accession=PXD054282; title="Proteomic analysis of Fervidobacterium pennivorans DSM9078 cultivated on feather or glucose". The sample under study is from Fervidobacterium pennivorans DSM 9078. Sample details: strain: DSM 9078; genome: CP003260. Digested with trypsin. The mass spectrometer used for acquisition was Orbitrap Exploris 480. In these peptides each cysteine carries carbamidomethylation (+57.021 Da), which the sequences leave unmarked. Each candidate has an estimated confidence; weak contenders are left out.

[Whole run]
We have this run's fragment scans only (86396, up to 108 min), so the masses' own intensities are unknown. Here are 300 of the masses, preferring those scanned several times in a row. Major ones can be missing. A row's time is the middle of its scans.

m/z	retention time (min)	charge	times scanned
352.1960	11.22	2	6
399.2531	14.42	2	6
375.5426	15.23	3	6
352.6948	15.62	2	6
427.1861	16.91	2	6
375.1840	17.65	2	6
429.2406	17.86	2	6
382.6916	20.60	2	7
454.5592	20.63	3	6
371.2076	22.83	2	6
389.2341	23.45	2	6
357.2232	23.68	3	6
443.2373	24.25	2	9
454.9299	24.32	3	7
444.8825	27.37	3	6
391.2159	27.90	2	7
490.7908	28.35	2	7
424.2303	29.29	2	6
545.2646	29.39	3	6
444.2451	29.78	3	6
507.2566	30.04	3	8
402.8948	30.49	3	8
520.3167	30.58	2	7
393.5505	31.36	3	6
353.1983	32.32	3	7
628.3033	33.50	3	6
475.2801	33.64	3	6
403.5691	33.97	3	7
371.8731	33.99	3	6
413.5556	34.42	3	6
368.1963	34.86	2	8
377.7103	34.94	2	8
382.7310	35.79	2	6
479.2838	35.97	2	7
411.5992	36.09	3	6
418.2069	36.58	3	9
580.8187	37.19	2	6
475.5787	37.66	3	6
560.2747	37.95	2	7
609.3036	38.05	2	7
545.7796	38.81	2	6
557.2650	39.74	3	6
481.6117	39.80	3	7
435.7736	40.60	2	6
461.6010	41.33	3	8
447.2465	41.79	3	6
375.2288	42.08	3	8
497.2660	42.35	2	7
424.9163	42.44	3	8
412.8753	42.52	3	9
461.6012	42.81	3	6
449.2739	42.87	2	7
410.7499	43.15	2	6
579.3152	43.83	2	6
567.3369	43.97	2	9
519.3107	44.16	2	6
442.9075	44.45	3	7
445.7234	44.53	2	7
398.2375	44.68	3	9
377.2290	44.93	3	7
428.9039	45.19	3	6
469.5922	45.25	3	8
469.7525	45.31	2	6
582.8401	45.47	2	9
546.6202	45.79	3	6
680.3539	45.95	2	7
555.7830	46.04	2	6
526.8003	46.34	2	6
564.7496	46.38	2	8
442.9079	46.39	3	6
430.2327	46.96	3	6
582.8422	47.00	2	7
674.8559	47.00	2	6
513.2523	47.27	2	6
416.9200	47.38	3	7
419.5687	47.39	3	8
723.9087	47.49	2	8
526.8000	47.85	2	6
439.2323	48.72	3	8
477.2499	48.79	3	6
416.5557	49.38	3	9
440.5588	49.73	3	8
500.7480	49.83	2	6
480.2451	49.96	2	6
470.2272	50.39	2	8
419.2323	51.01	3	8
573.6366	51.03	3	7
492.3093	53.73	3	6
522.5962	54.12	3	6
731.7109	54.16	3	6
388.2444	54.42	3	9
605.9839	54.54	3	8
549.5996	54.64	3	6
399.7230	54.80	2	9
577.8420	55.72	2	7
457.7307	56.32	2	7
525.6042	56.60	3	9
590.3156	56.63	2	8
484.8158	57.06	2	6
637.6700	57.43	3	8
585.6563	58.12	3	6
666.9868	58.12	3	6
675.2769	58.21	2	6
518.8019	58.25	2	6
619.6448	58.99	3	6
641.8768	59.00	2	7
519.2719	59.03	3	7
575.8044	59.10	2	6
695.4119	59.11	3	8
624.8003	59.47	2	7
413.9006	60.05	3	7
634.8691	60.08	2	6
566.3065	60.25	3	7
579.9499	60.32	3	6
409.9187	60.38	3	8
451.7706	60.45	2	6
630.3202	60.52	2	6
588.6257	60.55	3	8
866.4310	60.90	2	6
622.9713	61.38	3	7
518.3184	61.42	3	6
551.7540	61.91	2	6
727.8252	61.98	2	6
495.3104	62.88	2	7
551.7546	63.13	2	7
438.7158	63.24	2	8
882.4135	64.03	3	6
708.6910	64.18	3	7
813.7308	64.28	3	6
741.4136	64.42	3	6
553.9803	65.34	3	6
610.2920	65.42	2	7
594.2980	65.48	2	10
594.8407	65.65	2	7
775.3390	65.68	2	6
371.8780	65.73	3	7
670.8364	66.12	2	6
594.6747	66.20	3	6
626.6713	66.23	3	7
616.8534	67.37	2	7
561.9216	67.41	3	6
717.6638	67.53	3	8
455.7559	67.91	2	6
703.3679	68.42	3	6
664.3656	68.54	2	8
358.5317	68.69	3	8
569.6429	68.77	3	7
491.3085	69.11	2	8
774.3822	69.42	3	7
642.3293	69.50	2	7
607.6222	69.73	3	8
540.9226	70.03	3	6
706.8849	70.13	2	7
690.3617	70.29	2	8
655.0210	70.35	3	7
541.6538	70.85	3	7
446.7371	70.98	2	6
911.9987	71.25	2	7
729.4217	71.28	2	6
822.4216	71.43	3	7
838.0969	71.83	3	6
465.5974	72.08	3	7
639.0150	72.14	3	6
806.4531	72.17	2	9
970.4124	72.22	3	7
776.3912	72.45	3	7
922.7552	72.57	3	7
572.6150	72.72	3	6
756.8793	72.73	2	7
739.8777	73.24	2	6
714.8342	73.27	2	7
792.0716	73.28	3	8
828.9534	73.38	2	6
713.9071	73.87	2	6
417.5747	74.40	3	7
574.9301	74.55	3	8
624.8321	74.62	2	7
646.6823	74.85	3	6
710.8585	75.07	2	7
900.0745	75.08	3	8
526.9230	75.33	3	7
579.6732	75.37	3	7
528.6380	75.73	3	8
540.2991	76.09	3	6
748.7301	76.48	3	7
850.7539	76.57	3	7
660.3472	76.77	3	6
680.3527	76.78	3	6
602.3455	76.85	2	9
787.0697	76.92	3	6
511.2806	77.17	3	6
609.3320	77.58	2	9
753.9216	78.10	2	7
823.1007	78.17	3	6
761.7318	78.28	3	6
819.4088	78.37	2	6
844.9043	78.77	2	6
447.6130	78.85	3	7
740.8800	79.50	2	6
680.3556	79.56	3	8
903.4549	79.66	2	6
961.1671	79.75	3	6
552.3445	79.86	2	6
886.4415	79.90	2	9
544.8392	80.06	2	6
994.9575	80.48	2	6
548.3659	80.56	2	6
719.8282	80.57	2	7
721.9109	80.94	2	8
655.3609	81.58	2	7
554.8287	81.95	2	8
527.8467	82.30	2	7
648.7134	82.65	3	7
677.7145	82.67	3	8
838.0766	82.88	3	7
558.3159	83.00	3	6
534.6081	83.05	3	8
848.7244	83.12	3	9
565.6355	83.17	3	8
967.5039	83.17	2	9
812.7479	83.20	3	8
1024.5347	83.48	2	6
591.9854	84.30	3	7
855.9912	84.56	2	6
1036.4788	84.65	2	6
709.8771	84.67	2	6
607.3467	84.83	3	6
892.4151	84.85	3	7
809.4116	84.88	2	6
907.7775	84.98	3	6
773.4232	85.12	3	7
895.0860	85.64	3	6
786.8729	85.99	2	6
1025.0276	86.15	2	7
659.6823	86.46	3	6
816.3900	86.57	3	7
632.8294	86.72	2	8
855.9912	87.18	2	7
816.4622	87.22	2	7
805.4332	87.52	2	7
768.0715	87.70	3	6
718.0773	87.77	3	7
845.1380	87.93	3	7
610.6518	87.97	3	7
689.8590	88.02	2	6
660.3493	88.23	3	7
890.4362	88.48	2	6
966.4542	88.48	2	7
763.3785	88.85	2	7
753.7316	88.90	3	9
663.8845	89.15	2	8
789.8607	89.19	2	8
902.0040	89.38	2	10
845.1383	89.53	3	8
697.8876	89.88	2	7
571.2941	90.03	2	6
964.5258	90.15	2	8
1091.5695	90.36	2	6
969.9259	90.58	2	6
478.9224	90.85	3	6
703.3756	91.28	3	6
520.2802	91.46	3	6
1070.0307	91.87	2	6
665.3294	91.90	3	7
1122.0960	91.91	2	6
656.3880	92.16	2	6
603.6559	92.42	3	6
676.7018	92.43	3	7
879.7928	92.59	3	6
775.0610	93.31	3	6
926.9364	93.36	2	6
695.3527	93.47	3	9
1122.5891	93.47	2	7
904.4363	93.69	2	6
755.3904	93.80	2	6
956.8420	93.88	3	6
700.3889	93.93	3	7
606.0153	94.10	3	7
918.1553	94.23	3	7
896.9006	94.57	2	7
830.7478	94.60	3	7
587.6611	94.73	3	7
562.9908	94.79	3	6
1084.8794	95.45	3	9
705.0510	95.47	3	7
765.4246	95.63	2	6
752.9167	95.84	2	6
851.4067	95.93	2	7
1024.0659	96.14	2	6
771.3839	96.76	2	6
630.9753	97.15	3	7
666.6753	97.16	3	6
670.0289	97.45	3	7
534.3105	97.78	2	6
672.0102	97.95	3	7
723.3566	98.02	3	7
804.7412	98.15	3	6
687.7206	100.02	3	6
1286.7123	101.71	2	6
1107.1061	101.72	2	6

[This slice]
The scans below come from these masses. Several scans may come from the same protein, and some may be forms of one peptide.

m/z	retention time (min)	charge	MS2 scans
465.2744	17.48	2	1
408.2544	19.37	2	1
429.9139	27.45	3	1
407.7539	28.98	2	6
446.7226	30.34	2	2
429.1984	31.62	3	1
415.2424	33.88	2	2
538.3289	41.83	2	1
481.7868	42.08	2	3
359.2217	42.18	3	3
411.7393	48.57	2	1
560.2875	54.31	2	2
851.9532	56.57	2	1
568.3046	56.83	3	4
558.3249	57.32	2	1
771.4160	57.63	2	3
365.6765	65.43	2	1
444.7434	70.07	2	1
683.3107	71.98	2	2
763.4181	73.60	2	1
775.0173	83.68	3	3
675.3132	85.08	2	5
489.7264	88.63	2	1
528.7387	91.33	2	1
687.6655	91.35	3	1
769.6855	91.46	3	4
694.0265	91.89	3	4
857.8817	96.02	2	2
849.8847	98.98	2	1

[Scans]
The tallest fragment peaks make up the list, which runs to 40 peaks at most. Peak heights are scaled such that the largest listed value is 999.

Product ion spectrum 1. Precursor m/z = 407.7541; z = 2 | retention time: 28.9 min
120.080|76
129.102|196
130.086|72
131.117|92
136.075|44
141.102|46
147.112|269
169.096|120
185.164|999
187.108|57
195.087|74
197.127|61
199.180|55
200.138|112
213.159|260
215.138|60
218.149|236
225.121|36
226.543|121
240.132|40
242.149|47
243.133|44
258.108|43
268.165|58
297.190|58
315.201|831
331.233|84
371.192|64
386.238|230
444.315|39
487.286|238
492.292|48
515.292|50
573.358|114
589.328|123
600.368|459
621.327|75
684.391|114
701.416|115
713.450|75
Hits:
1) IQEIIAK [99%]
What each peak is: [(129.102, "y1-18"), (130.086, "y1-17"), (147.112, "y1"), (200.138, "y2-18"), (218.149, "y2"), (225.121, "b2-17"), (242.149, "b2"), (331.233, "y3"), (371.192, "b3"), (444.315, "y4"), (573.358, "y5"), (684.391, "y6-17"), (701.416, "y6")]

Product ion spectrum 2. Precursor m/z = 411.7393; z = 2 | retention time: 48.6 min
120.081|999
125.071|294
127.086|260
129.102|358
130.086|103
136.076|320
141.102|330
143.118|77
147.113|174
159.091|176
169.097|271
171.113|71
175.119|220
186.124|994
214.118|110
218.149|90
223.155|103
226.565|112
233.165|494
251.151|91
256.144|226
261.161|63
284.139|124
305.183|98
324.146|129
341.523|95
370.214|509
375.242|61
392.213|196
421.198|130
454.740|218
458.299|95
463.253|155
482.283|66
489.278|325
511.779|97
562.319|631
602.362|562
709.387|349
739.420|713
Hits:
1) LFGISSAK [99%]
What each peak is: [(120.081, "immonium F"), (129.102, "y1-18"), (130.086, "y1-17"), (147.113, "y1"), (218.149, "y2"), (233.165, "a2"), (261.161, "b2"), (305.183, "y3"), (392.213, "y4"), (562.319, "y6"), (709.387, "y7")]

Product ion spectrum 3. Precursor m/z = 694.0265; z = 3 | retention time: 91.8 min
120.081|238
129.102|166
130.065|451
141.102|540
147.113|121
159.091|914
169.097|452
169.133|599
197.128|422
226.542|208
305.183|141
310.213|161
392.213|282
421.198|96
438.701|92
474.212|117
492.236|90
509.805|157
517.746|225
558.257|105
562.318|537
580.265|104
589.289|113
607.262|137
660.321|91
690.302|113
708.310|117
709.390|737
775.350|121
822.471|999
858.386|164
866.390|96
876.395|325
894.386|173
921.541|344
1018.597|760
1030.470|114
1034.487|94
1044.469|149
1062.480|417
Relative to scan 2, the neutral mass is about 1257.59 Da heavier. The peaks in common include scan 2's y1, y3, y4, y6 and y7.
Hits:
1) PAPWHADTWPVLFGISSAK [99%]
What each peak is: [(120.081, "immonium F"), (129.102, "y1-18"), (141.102, "a2"), (147.113, "y1"), (159.091, "immonium W"), (169.097, "b2"), (169.133, "internal PV-28"), (197.128, "internal PV"), (305.183, "y3"), (310.213, "internal PVL"), (392.213, "y4"), (421.198, "internal PWH"), (438.701, "b8(2+)"), (492.236, "internal APWH"), (509.805, "y10(2+)"), (562.318, "y6"), (580.265, "b10(2+)"), (589.289, "b5"), (607.262, "internal PWHAD"), (660.321, "b6"), (708.310, "internal PWHADT"), (709.390, "y7"), (775.350, "b7"), (822.471, "y8"), (858.386, "b8-18"), (876.395, "b8"), (921.541, "y9"), (1018.597, "y10"), (1034.487, "a9"), (1044.469, "b9-18"), (1062.480, "b9")]

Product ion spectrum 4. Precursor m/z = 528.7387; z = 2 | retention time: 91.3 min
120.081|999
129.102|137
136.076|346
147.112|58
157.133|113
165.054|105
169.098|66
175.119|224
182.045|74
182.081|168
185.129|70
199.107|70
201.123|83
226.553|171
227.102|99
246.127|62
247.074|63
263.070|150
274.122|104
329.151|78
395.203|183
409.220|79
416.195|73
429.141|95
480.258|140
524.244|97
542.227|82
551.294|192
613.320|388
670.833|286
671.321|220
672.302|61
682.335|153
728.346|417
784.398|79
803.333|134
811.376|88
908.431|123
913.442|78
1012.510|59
Hits:
1) DM[+15.9949]PSIPAFY [65%]
2) something else [35%]
What each peak is: [(120.081, "immonium F"), (136.076, "immonium Y"), (182.081, "y1"), (263.070, "b2"), (329.151, "y2"), (429.141, "b4-18"), (542.227, "b5-18")]

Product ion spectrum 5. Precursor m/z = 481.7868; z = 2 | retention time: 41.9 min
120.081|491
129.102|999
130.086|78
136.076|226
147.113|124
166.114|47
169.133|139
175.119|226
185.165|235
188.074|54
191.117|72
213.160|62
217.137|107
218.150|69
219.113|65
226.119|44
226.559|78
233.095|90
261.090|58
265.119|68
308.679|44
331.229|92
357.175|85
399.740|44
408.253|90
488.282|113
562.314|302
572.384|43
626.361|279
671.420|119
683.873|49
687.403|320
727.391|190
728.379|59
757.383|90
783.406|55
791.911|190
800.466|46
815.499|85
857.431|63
Hits:
1) FKDLQLAK [99%]
What each peak is: [(120.081, "immonium F"), (129.102, "y1-18"), (130.086, "y1-17"), (147.113, "y1"), (218.150, "y2"), (357.175, "internal DLQ"), (399.740, "y7-17(2+)"), (408.253, "y7(2+)"), (687.403, "y6"), (815.499, "y7")]

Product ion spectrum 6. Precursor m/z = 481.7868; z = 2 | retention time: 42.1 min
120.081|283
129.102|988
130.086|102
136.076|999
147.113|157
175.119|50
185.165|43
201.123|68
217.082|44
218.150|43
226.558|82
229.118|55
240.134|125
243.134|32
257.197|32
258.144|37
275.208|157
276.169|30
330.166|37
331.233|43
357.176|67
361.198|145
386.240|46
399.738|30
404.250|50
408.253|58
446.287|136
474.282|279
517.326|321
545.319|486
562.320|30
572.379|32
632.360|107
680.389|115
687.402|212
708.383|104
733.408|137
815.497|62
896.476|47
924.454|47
Same precursor as scan 5 and at about the same time. The peaks in common include scan 5's y1, y2, y6, y7 and y7(2+).
Hits:
1) FKDLQLAK [99%]
What each peak is: [(120.081, "immonium F"), (129.102, "y1-18"), (130.086, "y1-17"), (147.113, "y1"), (201.123, "y2-17"), (218.150, "y2"), (276.169, "b2"), (331.233, "y3"), (399.738, "y7-17(2+)"), (408.253, "y7(2+)"), (572.379, "y5"), (687.402, "y6"), (815.497, "y7")]

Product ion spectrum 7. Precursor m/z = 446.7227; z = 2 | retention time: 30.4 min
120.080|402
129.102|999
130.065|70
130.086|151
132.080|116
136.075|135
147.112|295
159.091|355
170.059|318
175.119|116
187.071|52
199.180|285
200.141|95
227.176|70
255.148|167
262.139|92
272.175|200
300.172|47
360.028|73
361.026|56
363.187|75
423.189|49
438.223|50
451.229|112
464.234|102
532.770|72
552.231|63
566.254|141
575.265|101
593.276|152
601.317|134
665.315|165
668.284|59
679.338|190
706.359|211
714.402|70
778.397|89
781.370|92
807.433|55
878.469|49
Hits:
1) WLETTDK [99%]
What each peak is: [(129.102, "y1-18"), (130.086, "y1-17"), (147.112, "y1"), (159.091, "immonium W"), (262.139, "y2"), (272.175, "a2"), (300.172, "b2"), (363.187, "y3"), (464.234, "y4"), (575.265, "y5-18"), (593.276, "y5"), (706.359, "y6")]
Looks chimeric with: FKGEAKLDFER, charge 3, m/z 447.24; its peaks: y1 175.119, y3 451.229, y4 566.254, y5 679.338, y6 807.433, y7 878.469

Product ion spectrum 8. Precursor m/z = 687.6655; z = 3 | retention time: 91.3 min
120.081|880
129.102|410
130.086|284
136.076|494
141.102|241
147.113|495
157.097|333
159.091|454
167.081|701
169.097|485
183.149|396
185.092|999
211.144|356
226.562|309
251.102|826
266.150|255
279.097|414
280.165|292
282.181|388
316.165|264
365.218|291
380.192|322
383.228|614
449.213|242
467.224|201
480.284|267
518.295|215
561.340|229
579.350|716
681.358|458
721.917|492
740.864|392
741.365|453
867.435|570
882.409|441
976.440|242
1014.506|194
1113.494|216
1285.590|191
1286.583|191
Hits:
1) PSIPAFYTAHWYEYSTK [90%]
What each peak is: [(120.081, "immonium F"), (129.102, "y1-18"), (130.086, "y1-17"), (136.076, "immonium Y"), (147.113, "y1"), (157.097, "a2"), (159.091, "immonium W"), (167.081, "b2-18"), (185.092, "b2"), (280.165, "b3-18"), (282.181, "internal IPA"), (316.165, "internal PAF"), (882.409, "y14(2+)"), (976.440, "y7"), (1113.494, "y8"), (1285.590, "y10"), (1286.583, "y10 isotope")]

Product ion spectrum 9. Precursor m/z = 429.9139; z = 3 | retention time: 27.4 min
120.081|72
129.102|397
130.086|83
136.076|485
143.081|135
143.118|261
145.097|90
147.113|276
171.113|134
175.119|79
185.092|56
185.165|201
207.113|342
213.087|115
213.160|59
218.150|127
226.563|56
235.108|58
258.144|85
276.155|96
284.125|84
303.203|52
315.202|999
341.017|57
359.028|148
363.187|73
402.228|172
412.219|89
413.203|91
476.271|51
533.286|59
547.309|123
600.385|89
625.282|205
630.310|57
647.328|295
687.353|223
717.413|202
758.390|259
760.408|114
Hits:
1) TAVSTLDPTVRK [45%]
2) RDARQALDTIK selected as M+1 [5%]
3) something else [50%]
The evidence is split between these peptides.
What each peak is for the first candidate: [(129.102, "y1-18"), (130.086, "y1-17"), (145.097, "a2"), (147.113, "y1"), (600.385, "y5")]

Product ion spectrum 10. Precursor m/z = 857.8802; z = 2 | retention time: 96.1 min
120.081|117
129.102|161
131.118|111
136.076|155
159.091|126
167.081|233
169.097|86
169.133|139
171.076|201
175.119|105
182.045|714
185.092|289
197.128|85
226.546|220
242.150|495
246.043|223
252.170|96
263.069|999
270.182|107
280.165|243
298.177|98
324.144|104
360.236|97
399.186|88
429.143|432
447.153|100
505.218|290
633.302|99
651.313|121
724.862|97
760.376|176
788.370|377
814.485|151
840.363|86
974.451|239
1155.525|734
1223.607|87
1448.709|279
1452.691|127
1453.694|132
Hits:
1) DM[+15.9949]PSIPAFYTAHWY [80%]
2) something else [20%]
What each peak is: [(120.081, "immonium F"), (136.076, "immonium Y"), (159.091, "immonium W"), (263.069, "b2"), (280.165, "internal PSI-18"), (298.177, "internal PSI"), (429.143, "b4-18"), (447.153, "b4"), (505.218, "y3"), (651.313, "internal PAFYTA"), (840.363, "y6"), (1155.525, "y9"), (1452.691, "y12"), (1453.694, "y12 isotope")]

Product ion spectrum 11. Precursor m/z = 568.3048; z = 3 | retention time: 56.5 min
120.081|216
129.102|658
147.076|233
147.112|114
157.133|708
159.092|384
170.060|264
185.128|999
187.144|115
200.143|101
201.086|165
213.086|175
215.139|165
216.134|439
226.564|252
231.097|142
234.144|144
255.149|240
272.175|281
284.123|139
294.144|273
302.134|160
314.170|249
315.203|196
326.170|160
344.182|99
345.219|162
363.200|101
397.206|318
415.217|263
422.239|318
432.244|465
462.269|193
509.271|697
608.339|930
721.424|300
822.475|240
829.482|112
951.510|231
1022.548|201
Hits:
1) WLETTDKGGLGIPTSK [90%]
What each peak is: [(129.102, "y1-18"), (147.112, "y1"), (159.092, "immonium W"), (216.134, "y2-18"), (234.144, "y2"), (272.175, "a2"), (415.217, "y4-17"), (432.244, "y4"), (829.482, "y9")]

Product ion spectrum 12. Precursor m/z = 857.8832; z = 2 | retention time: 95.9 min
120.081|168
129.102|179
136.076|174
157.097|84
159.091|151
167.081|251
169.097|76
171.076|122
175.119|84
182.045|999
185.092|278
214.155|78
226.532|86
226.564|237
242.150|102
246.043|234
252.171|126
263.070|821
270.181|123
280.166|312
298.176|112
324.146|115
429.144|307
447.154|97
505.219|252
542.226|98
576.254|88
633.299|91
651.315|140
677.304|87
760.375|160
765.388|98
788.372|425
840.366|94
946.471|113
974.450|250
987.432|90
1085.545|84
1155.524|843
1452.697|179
Hits:
1) DM[+15.9949]PSIPAFYTAHWY [99%]
What each peak is: [(120.081, "immonium F"), (136.076, "immonium Y"), (157.097, "internal PS-28"), (159.091, "immonium W"), (167.081, "internal PS-18"), (169.097, "internal PA"), (185.092, "internal PS"), (263.070, "b2"), (280.166, "internal PSI-18"), (298.176, "internal PSI"), (324.146, "internal HW"), (429.144, "b4-18"), (447.154, "b4"), (505.219, "y3"), (542.226, "b5-18"), (576.254, "y4"), (651.315, "internal PAFYTA"), (677.304, "y5"), (840.366, "y6"), (987.432, "y7"), (1155.524, "y9"), (1452.697, "y12")]

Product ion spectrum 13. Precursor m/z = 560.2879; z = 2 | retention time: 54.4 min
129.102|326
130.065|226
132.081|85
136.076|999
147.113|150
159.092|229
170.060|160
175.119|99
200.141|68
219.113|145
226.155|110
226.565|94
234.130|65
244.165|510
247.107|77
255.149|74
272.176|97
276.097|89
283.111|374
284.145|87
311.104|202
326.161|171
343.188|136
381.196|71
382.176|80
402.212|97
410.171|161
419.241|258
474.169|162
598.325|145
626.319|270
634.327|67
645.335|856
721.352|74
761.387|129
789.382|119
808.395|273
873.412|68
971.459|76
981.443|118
Hits:
1) WLETTDKGGL [60%]
2) something else [40%]
What each peak is: [(159.092, "immonium W"), (272.176, "a2"), (971.459, "b9-17")]

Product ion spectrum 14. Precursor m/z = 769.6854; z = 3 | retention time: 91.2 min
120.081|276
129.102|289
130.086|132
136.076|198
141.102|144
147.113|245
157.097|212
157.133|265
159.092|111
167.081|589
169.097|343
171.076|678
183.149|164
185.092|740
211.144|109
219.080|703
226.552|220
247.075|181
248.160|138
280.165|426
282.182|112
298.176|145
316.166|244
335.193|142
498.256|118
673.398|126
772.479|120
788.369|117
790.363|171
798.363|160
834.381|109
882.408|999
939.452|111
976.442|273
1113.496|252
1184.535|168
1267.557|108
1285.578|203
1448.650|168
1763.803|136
Compared with scan 8, the neutral mass is about 246.06 Da heavier. Recurring here: that scan's y1, y7, y8, y10 and y14(2+).
Hits:
1) DMPSIPAFYTAHWYEYSTK [99%]
What each peak is: [(120.081, "immonium F"), (129.102, "y1-18"), (130.086, "y1-17"), (136.076, "immonium Y"), (141.102, "internal PA-28"), (147.113, "y1"), (157.097, "internal PS-28"), (167.081, "internal PS-18"), (169.097, "internal PA"), (183.149, "internal IP-28"), (185.092, "internal PS"), (211.144, "internal IP"), (219.080, "a2"), (247.075, "b2"), (248.160, "y2"), (280.165, "internal PSI-18"), (282.182, "internal IPA"), (298.176, "internal PSI"), (316.166, "internal PAF"), (335.193, "y3"), (498.256, "y4"), (790.363, "y6"), (798.363, "y12(2+)"), (882.408, "y14(2+)"), (976.442, "y7"), (1113.496, "y8"), (1184.535, "y9"), (1285.578, "y10"), (1448.650, "y11"), (1763.803, "y14")]

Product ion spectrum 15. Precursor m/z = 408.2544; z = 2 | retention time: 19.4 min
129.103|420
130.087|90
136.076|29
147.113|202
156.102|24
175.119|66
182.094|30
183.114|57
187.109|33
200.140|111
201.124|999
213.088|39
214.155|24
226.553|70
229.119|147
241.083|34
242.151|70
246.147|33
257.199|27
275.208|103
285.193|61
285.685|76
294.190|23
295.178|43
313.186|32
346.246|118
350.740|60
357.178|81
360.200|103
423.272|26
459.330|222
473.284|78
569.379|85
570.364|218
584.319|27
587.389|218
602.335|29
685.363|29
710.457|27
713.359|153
Hits:
1) DLQLAKK [99%]
What each peak is: [(129.103, "y1-18"), (130.087, "y1-17"), (147.113, "y1"), (200.140, "internal AK"), (201.124, "a2"), (214.155, "internal LQ-28"), (229.119, "b2"), (242.151, "internal LQ"), (257.199, "y2-18"), (275.208, "y2"), (285.685, "y5-17(2+)"), (313.186, "internal QLA"), (346.246, "y3"), (350.740, "y6(2+)"), (357.178, "b3"), (459.330, "y4"), (570.364, "y5-17"), (587.389, "y5")]

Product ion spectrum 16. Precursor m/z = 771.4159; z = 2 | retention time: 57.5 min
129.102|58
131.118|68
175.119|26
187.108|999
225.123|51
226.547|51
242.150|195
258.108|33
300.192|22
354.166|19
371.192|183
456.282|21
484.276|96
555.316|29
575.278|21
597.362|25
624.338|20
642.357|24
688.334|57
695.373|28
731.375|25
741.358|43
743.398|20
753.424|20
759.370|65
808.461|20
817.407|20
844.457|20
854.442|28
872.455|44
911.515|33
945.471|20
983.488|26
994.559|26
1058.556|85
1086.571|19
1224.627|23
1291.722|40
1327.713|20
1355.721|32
Compared with scan 1, the neutral mass is about 727.32 Da heavier. Shared peaks include scan 1's b2 and b3. Shifted by that mass: scan 1's y2 to 945.471 (y9 here).
Hits:
1) IQEIIAKDM[+15.9949]PSIPA [98%]
What each peak is: [(187.108, "y2"), (225.123, "b2-17"), (242.150, "b2"), (258.108, "internal QE"), (300.192, "y3"), (354.166, "b3-17"), (371.192, "b3"), (456.282, "a4"), (484.276, "b4"), (597.362, "b5"), (911.515, "b8"), (945.471, "y9"), (994.559, "y10-64"), (1058.556, "b9"), (1224.627, "b11-18"), (1291.722, "b12-64"), (1355.721, "b12")]

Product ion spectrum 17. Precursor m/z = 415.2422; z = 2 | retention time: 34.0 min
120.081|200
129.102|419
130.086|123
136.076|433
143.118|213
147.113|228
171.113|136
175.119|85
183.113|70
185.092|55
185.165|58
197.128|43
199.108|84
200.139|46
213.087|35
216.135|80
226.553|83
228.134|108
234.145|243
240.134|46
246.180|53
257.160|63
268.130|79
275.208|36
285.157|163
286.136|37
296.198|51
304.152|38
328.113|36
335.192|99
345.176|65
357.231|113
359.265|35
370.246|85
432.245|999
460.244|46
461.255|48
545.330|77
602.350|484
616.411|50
Compared with scan 11, this peptide measures about 873.42 Da lighter. The peaks in common include that scan's y1, y2 and y4.
Hits:
1) GGLGIPTSK [99%]
What each peak is: [(129.102, "y1-18"), (130.086, "y1-17"), (143.118, "internal GL-28"), (147.113, "y1"), (171.113, "internal GL"), (199.108, "internal PT"), (200.139, "a3"), (216.135, "y2-18"), (228.134, "b3"), (234.145, "y2"), (257.160, "a4"), (285.157, "b4"), (335.192, "y3"), (432.245, "y4"), (545.330, "y5"), (602.350, "y6")]

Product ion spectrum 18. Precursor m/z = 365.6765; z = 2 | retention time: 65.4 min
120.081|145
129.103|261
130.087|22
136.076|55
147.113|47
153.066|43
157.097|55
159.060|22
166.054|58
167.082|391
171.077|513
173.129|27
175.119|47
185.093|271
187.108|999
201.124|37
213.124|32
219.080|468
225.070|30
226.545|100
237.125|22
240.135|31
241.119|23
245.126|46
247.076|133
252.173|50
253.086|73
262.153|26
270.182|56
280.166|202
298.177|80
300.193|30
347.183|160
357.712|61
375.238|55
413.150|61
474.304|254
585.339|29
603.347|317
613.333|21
Against scan 16, this peptide measures about 811.48 Da lighter. Shared peaks include scan 16's y2 and y3. Shifted by that mass: scan 16's b9 to 247.076 (b2 here).
Hits:
1) DMPSIPA [90%]
What each peak is: [(187.108, "y2"), (219.080, "a2"), (247.076, "b2"), (280.166, "internal PSI-18"), (298.177, "internal PSI"), (300.193, "y3"), (413.150, "b4-18")]

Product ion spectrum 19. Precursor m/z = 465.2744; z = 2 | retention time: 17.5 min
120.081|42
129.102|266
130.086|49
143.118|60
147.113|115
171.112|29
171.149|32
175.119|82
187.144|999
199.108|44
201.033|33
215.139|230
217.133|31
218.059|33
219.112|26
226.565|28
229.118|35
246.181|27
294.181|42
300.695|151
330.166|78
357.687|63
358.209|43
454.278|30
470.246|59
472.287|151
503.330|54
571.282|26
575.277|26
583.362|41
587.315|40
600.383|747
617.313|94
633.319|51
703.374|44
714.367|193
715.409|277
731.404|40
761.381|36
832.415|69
Hits:
1) TLDPTVRK [95%]
What each peak is: [(129.102, "y1-18"), (130.086, "y1-17"), (147.113, "y1"), (171.112, "internal PT-28"), (187.144, "a2"), (199.108, "internal PT"), (215.139, "b2"), (229.118, "internal LD"), (300.695, "y5(2+)"), (330.166, "b3"), (358.209, "y6(2+)"), (454.278, "internal PTVR"), (503.330, "y4"), (583.362, "y5-17"), (600.383, "y5"), (715.409, "y6")]

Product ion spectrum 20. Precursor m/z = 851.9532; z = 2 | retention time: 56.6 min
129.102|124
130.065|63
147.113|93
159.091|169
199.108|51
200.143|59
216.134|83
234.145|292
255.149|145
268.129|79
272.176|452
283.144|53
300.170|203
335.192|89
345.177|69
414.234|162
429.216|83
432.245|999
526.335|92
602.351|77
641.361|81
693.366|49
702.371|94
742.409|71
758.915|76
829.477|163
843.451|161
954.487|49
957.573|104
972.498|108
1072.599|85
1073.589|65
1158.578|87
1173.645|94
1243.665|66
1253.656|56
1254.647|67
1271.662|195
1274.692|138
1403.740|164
The same neutral mass as scan 11, in a different charge state and at about the same time. Shared peaks include scan 11's y1, y2, y4 and y9.
Hits:
1) WLETTDKGGLGIPTSK [99%]
What each peak is: [(129.102, "y1-18"), (147.113, "y1"), (159.091, "immonium W"), (199.108, "internal PT"), (216.134, "y2-18"), (234.145, "y2"), (272.176, "a2"), (300.170, "b2"), (335.192, "y3"), (345.177, "internal TDK"), (414.234, "y4-18"), (429.216, "b3"), (432.245, "y4"), (602.351, "y6"), (693.366, "y14-18(2+)"), (702.371, "y14(2+)"), (758.915, "y15(2+)"), (829.477, "y9"), (957.573, "y10"), (1072.599, "y11"), (1158.578, "b11"), (1173.645, "y12"), (1243.665, "a12"), (1253.656, "b12-18"), (1254.647, "b12-17"), (1271.662, "b12"), (1274.692, "y13"), (1403.740, "y14")]

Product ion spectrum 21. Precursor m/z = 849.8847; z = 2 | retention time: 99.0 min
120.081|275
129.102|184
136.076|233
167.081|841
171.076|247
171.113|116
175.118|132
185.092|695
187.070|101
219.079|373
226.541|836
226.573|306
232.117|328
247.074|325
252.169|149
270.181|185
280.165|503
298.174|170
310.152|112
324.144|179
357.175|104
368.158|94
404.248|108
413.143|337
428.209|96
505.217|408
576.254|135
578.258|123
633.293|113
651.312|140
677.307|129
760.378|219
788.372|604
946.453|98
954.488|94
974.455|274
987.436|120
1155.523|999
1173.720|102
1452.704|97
Compared with scan 12, the neutral mass is about 16.00 Da lighter. Recurring here: that scan's y3, y4, y5, y7, y9 and y12. Moved by the same mass: that scan's b2 to 247.074.
Hits:
1) DMPSIPAFYTAHWY [99%]
What each peak is: [(120.081, "immonium F"), (136.076, "immonium Y"), (219.079, "a2"), (247.074, "b2"), (280.165, "internal PSI-18"), (298.174, "internal PSI"), (310.152, "internal TAH"), (368.158, "y2"), (413.143, "b4-18"), (505.217, "y3"), (576.254, "y4"), (578.258, "y9(2+)"), (651.312, "internal PAFYTA"), (677.307, "y5"), (987.436, "y7"), (1155.523, "y9"), (1452.704, "y12")]

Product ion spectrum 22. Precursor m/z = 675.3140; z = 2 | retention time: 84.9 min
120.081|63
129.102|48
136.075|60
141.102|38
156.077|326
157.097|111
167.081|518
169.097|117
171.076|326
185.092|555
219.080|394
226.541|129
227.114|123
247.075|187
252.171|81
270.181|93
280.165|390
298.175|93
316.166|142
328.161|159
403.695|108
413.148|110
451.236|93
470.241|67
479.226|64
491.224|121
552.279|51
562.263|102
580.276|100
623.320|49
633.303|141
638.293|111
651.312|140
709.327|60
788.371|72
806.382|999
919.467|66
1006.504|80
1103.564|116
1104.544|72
Against scan 21, this peptide measures about 349.14 Da lighter. The peaks in common include that scan's b2. Moved by the same mass: that scan's y3 to 156.077 (y1 here), y4 to 227.114 (y2 here), y5 to 328.161 (y3 here), y7 to 638.293 (y5 here), y9 to 806.382 (y7 here).
Hits:
1) DMPSIPAFYTAH [99%]
What each peak is: [(120.081, "immonium F"), (136.075, "immonium Y"), (141.102, "internal PA-28"), (156.077, "y1"), (157.097, "internal PS-28"), (167.081, "internal PS-18"), (169.097, "internal PA"), (185.092, "internal PS"), (219.080, "a2"), (227.114, "y2"), (247.075, "b2"), (280.165, "internal PSI-18"), (298.175, "internal PSI"), (316.166, "internal PAF"), (328.161, "y3"), (403.695, "y7(2+)"), (413.148, "b4-18"), (451.236, "y8-18(2+)"), (479.226, "internal PAFY"), (491.224, "y4"), (552.279, "y10(2+)"), (580.276, "internal PAFYT"), (638.293, "y5"), (651.312, "internal PAFYTA"), (709.327, "y6"), (788.371, "y7-18"), (806.382, "y7"), (919.467, "y8"), (1006.504, "y9")]

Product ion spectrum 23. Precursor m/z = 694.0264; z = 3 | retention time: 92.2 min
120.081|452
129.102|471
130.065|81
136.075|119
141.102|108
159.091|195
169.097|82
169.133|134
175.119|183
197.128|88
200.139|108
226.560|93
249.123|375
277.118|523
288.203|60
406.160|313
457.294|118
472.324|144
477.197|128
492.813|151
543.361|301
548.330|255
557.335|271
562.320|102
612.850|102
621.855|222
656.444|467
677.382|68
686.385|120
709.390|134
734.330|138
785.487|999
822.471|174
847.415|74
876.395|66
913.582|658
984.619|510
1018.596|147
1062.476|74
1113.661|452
Same precursor as scan 3 and at about the same time. The peaks in common include that scan's b2, b8, b9, y6, y7, y8 and y10.
Hits:
1) PAPWHADTWPVLFGISSAK [90%]
What each peak is: [(120.081, "immonium F"), (129.102, "y1-18"), (141.102, "a2"), (159.091, "immonium W"), (169.097, "b2"), (200.139, "y2-18"), (562.320, "y6"), (709.390, "y7"), (822.471, "y8"), (876.395, "b8"), (1018.596, "y10"), (1062.476, "b9")]

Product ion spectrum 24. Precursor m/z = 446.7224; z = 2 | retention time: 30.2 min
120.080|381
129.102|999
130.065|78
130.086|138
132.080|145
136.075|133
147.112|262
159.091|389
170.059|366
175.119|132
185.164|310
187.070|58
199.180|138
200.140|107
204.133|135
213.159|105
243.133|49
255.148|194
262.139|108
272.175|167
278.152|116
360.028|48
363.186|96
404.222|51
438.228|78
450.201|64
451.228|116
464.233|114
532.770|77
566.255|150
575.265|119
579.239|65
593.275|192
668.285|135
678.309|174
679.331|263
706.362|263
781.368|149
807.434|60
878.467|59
Same precursor as scan 7 and at about the same time. Recurring here: that scan's y1, y2, y3, y4, y5 and y6.
Hits:
1) WLETTDK [99%]
What each peak is: [(129.102, "y1-18"), (130.086, "y1-17"), (147.112, "y1"), (159.091, "immonium W"), (262.139, "y2"), (272.175, "a2"), (363.186, "y3"), (464.233, "y4"), (575.265, "y5-18"), (593.275, "y5"), (706.362, "y6")]
Looks chimeric with: FKGEAKLDFER, charge 3, m/z 447.24; its peaks: y1 175.119, y3 451.228, y4 566.255, y6 807.434, y7 878.467

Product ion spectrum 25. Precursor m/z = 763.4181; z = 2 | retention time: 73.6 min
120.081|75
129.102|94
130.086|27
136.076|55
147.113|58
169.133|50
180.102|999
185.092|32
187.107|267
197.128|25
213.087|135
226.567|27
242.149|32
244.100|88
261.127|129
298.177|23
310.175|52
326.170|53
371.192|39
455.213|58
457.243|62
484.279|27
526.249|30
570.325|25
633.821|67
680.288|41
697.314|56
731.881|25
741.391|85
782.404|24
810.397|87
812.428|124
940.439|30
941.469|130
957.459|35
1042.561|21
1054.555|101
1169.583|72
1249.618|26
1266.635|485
Relative to scan 16, the neutral mass is about 16.00 Da lighter. Recurring here: scan 16's b2, b3, b4 and y2. Moved by the same mass: that scan's b9 to 1042.561.
Hits:
1) IQEIIAKDMPSIPA [55%]
2) something else [45%]
What each peak is: [(187.107, "y2"), (242.149, "b2"), (371.192, "b3"), (484.279, "b4"), (1042.561, "b9")]

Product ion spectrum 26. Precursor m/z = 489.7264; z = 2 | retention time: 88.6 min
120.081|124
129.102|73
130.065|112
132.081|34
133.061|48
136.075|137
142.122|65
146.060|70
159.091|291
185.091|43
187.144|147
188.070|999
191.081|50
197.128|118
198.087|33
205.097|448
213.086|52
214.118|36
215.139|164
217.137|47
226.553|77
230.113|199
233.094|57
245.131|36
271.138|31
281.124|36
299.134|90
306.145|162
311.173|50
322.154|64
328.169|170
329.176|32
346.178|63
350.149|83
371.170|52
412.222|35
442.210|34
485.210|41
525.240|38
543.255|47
Hits:
1) YWVNWPN [30%]
2) something else [70%]
What each peak is: [(133.061, "y1"), (136.075, "immonium Y"), (159.091, "immonium W"), (213.086, "y2-17"), (230.113, "y2"), (322.154, "a2"), (350.149, "b2")]

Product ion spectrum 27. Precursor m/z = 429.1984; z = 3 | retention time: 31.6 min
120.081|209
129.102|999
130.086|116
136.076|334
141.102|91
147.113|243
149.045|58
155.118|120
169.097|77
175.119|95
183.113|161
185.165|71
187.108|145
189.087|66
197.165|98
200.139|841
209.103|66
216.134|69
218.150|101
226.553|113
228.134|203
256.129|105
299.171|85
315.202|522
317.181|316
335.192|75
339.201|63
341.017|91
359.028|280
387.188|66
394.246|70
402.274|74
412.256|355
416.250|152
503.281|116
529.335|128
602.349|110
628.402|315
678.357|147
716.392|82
Hits:
1) TAHWYEYSTK [30%]
2) something else [70%]
What each peak is: [(129.102, "y1-18"), (130.086, "y1-17"), (136.076, "immonium Y"), (147.113, "y1"), (317.181, "y3-18"), (335.192, "y3")]

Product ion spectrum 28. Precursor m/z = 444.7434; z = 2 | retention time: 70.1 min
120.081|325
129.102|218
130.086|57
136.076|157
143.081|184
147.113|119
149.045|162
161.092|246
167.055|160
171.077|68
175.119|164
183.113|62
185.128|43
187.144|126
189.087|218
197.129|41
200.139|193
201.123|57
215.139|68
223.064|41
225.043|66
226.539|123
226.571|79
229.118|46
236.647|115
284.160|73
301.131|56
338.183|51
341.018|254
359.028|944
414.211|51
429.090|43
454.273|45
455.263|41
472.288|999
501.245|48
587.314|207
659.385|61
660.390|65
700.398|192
Hits:
1) STLDPTVR [99%]
What each peak is: [(161.092, "a2"), (171.077, "b2-18"), (175.119, "y1"), (189.087, "b2"), (236.647, "y4(2+)"), (284.160, "b3-18"), (454.273, "y4-18"), (455.263, "y4-17"), (472.288, "y4"), (587.314, "y5"), (700.398, "y6")]

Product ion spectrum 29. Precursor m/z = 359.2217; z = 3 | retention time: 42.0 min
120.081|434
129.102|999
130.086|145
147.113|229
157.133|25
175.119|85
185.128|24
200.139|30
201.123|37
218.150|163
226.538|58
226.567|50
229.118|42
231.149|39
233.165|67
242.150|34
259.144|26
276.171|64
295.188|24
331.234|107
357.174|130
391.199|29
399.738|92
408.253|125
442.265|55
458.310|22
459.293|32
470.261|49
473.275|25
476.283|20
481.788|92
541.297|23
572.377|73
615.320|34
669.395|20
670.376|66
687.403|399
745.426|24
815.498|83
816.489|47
Against scan 5, this peptide measures about 113.08 Da heavier. Recurring here: scan 5's y1, y2, y6, y7 and y7(2+).
Hits:
1) IFKDLQLAK [99%]
What each peak is: [(120.081, "immonium F"), (129.102, "y1-18"), (130.086, "y1-17"), (147.113, "y1"), (157.133, "internal LA-28"), (185.128, "internal LA"), (200.139, "y2-18"), (201.123, "y2-17"), (218.150, "y2"), (229.118, "internal DL"), (233.165, "a2"), (242.150, "internal LQ"), (276.171, "internal FK"), (331.234, "y3"), (357.174, "internal DLQ"), (391.199, "internal FKD"), (399.738, "y7-17(2+)"), (408.253, "y7(2+)"), (442.265, "y4-17"), (459.293, "y4"), (470.261, "internal DLQL"), (473.275, "y8-17(2+)"), (481.788, "y8(2+)"), (572.377, "y5"), (669.395, "y6-18"), (670.376, "y6-17"), (687.403, "y6"), (745.426, "b6"), (815.498, "y7")]

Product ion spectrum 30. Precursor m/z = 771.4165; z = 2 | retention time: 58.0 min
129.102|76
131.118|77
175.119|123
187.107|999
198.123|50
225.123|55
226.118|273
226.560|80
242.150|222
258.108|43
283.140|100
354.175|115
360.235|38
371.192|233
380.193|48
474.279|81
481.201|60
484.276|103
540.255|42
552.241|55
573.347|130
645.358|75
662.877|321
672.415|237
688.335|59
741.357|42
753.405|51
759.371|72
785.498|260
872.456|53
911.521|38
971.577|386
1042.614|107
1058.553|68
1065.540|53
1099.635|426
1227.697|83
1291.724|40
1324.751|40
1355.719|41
The same precursor as scan 16. Recurring here: scan 16's b2, b3, b4, b8, b9, b12 and y2.
Hits:
1) IQEIIAKDM[+15.9949]PSIPA [75%]
2) something else [25%]
What each peak is: [(187.107, "y2"), (225.123, "b2-17"), (242.150, "b2"), (371.192, "b3"), (484.276, "b4"), (911.521, "b8"), (1058.553, "b9"), (1291.724, "b12-64"), (1355.719, "b12")]

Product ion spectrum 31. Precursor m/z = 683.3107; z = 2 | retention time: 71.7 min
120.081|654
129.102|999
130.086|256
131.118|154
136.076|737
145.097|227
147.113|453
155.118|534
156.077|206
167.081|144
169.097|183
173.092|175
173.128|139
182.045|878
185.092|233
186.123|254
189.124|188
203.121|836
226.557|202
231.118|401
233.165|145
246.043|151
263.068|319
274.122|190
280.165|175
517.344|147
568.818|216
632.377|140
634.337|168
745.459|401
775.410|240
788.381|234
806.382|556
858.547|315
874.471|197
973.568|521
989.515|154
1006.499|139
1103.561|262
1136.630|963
Relative to scan 22, this peptide measures about 15.99 Da heavier. Recurring here: that scan's y1, y7 and y9. Shifted by that mass: scan 22's b2 to 263.068.
Hits:
1) DM[+15.9949]PSIPAFYTAH [70%]
2) something else [30%]
What each peak is: [(120.081, "immonium F"), (136.076, "immonium Y"), (156.077, "y1"), (263.068, "b2"), (806.382, "y7"), (1006.499, "y9")]

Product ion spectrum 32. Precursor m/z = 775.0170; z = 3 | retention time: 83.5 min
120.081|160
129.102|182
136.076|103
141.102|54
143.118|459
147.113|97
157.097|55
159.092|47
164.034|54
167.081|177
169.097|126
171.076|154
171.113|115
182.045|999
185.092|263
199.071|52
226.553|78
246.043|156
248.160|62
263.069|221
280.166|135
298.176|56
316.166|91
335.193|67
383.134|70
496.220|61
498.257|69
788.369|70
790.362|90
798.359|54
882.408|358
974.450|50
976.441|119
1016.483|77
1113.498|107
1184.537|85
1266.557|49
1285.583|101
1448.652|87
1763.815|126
Compared with scan 14, the neutral mass is about 15.99 Da heavier. The peaks in common include that scan's y7, y8, y9, y10, y11, y12(2+), y14 and y14(2+). Shifted by that mass: that scan's b2 to 263.069.
Hits:
1) DM[+15.9949]PSIPAFYTAHWYEYSTK [99%]
What each peak is: [(120.081, "immonium F"), (129.102, "y1-18"), (136.076, "immonium Y"), (147.113, "y1"), (199.071, "b2-64"), (248.160, "y2"), (263.069, "b2"), (280.166, "internal PSI-18"), (298.176, "internal PSI"), (316.166, "internal PAF"), (335.193, "y3"), (498.257, "y4"), (790.362, "y6"), (798.359, "y12(2+)"), (882.408, "y14(2+)"), (976.441, "y7"), (1113.498, "y8"), (1184.537, "y9"), (1285.583, "y10"), (1448.652, "y11"), (1763.815, "y14")]

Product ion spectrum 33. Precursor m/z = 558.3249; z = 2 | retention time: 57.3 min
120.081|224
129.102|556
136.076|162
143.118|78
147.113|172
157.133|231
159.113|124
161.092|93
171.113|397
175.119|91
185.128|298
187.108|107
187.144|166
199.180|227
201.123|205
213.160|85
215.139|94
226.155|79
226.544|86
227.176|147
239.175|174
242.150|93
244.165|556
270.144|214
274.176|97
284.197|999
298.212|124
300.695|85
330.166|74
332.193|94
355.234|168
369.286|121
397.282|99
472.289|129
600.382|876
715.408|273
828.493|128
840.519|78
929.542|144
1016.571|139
Against scan 19, the neutral mass is about 186.10 Da heavier. The peaks in common include scan 19's y1, y5, y5(2+) and y6.
Hits:
1) VSTLDPTVRK [99%]
What each peak is: [(129.102, "y1-18"), (147.113, "y1"), (159.113, "a2"), (187.108, "b2"), (270.144, "b3-18"), (300.695, "y5(2+)"), (330.166, "internal TLD"), (600.382, "y5"), (715.408, "y6"), (828.493, "y7"), (929.542, "y8"), (1016.571, "y9")]

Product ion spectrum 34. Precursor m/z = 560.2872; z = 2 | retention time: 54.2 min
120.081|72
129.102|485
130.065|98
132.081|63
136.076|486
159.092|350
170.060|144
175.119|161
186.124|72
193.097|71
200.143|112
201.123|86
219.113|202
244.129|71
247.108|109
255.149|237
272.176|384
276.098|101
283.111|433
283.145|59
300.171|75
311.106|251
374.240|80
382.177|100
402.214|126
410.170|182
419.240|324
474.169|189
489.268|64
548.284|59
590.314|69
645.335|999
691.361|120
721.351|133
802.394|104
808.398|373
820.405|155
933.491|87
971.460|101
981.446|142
Relative to scan 7, the neutral mass is about 227.13 Da heavier. Recurring here: scan 7's b2. Moved by the same mass: that scan's y1 to 374.240 (y4 here), y2 to 489.268 (y5 here), y3 to 590.314 (y6 here), y4 to 691.361 (y7 here), y5 to 820.405 (y8 here).
Hits:
1) WLETTDKGGL [99%]
What each peak is: [(159.092, "immonium W"), (272.176, "a2"), (300.171, "b2"), (374.240, "y4"), (489.268, "y5"), (590.314, "y6"), (691.361, "y7"), (802.394, "y8-18"), (820.405, "y8"), (933.491, "y9")]

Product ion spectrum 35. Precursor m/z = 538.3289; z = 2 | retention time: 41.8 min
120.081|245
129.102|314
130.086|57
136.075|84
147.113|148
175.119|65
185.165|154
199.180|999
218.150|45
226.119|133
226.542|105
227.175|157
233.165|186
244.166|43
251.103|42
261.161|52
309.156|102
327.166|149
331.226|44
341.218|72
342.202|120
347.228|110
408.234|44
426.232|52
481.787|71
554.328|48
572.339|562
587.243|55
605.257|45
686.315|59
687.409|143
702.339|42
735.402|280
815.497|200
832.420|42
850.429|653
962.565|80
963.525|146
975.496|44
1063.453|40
Same neutral mass as scan 29, in a different charge state and at about the same time. Shared peaks include that scan's y1, y2, y6, y7 and y8(2+).
Hits:
1) IFKDLQLAK [99%]
What each peak is: [(120.081, "immonium F"), (129.102, "y1-18"), (130.086, "y1-17"), (147.113, "y1"), (218.150, "y2"), (233.165, "a2"), (261.161, "b2"), (481.787, "y8(2+)"), (687.409, "y6"), (815.497, "y7"), (962.565, "y8")]
Looks chimeric with: LIDYPQTVK, charge 2, m/z 538.80; its peaks: b2 227.175, b3 342.202, y3 347.228, y5 572.339, y6 735.402, y7 850.429

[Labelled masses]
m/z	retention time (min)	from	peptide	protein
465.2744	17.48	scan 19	TLDPTVRK	ABC-type dipeptide transport system, periplasmic component (H9UAK6)
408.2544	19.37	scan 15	DLQLAKK	ABC-type dipeptide transport system, periplasmic component (H9UAK6)
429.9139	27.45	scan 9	TAVSTLDPTVRK (only a guess)	ABC-type dipeptide transport system, periplasmic component (H9UAK6), if the peptide is right
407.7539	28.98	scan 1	IQEIIAK	ABC-type dipeptide transport system, periplasmic component (H9UAK6)
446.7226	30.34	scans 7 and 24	WLETTDK	ABC-type dipeptide transport system, periplasmic component (H9UAK6)
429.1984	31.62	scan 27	TAHWYEYSTK (only a guess)	ABC-type dipeptide transport system, periplasmic component (H9UAK6), if the peptide is right
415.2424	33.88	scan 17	GGLGIPTSK	ABC-type dipeptide transport system, periplasmic component (H9UAK6)
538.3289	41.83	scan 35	IFKDLQLAK	ABC-type dipeptide transport system, periplasmic component (H9UAK6)
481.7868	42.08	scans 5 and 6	FKDLQLAK	ABC-type dipeptide transport system, periplasmic component (H9UAK6)
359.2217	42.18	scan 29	IFKDLQLAK	ABC-type dipeptide transport system, periplasmic component (H9UAK6)
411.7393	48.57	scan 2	LFGISSAK	ABC-type dipeptide transport system, periplasmic component (H9UAK6)
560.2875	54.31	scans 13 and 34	WLETTDKGGL	ABC-type dipeptide transport system, periplasmic component (H9UAK6)
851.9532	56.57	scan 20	WLETTDKGGLGIPTSK	ABC-type dipeptide transport system, periplasmic component (H9UAK6)
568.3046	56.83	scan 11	WLETTDKGGLGIPTSK	ABC-type dipeptide transport system, periplasmic component (H9UAK6)
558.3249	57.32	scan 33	VSTLDPTVRK	ABC-type dipeptide transport system, periplasmic component (H9UAK6)
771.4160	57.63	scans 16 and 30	IQEIIAKDM[+15.9949]PSIPA	ABC-type dipeptide transport system, periplasmic component (H9UAK6)
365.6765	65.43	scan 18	DMPSIPA	ABC-type dipeptide transport system, periplasmic component (H9UAK6)
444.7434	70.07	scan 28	STLDPTVR	ABC-type dipeptide transport system, periplasmic component (H9UAK6)
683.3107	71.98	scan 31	DM[+15.9949]PSIPAFYTAH (uncertain)	ABC-type dipeptide transport system, periplasmic component (H9UAK6), if the peptide is right
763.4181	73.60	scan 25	IQEIIAKDMPSIPA (uncertain)	ABC-type dipeptide transport system, periplasmic component (H9UAK6), if the peptide is right
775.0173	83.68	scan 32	DM[+15.9949]PSIPAFYTAHWYEYSTK	ABC-type dipeptide transport system, periplasmic component (H9UAK6)
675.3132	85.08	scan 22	DMPSIPAFYTAH	ABC-type dipeptide transport system, periplasmic component (H9UAK6)
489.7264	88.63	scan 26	YWVNWPN (only a guess)	ABC-type dipeptide transport system, periplasmic component (H9UAK6), if the peptide is right
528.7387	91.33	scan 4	DM[+15.9949]PSIPAFY (uncertain)	ABC-type dipeptide transport system, periplasmic component (H9UAK6), if the peptide is right
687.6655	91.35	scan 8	PSIPAFYTAHWYEYSTK	ABC-type dipeptide transport system, periplasmic component (H9UAK6)
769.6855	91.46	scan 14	DMPSIPAFYTAHWYEYSTK	ABC-type dipeptide transport system, periplasmic component (H9UAK6)
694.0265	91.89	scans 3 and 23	PAPWHADTWPVLFGISSAK	ABC-type dipeptide transport system, periplasmic component (H9UAK6)
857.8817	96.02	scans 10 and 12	DM[+15.9949]PSIPAFYTAHWY	ABC-type dipeptide transport system, periplasmic component (H9UAK6)
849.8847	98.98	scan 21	DMPSIPAFYTAHWY	ABC-type dipeptide transport system, periplasmic component (H9UAK6)

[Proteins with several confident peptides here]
- Scans 1, 2, 3, 5, 6, 7, 8, 11, 12, 14, 15, 16, 17, 18, 19, 20, 21, 22, 23, 24, 28, 29, 32, 33, 34 and 35: 19 peptides of ABC-type dipeptide transport system, periplasmic component (Ferpe_0409, H9UAK6). These scans cover residues 497-506, 512-537, 553-571 and 579-604 of its 604 residues. Scans 4, 9, 10, 13, 25, 26, 27, 30 and 31 may belong here too.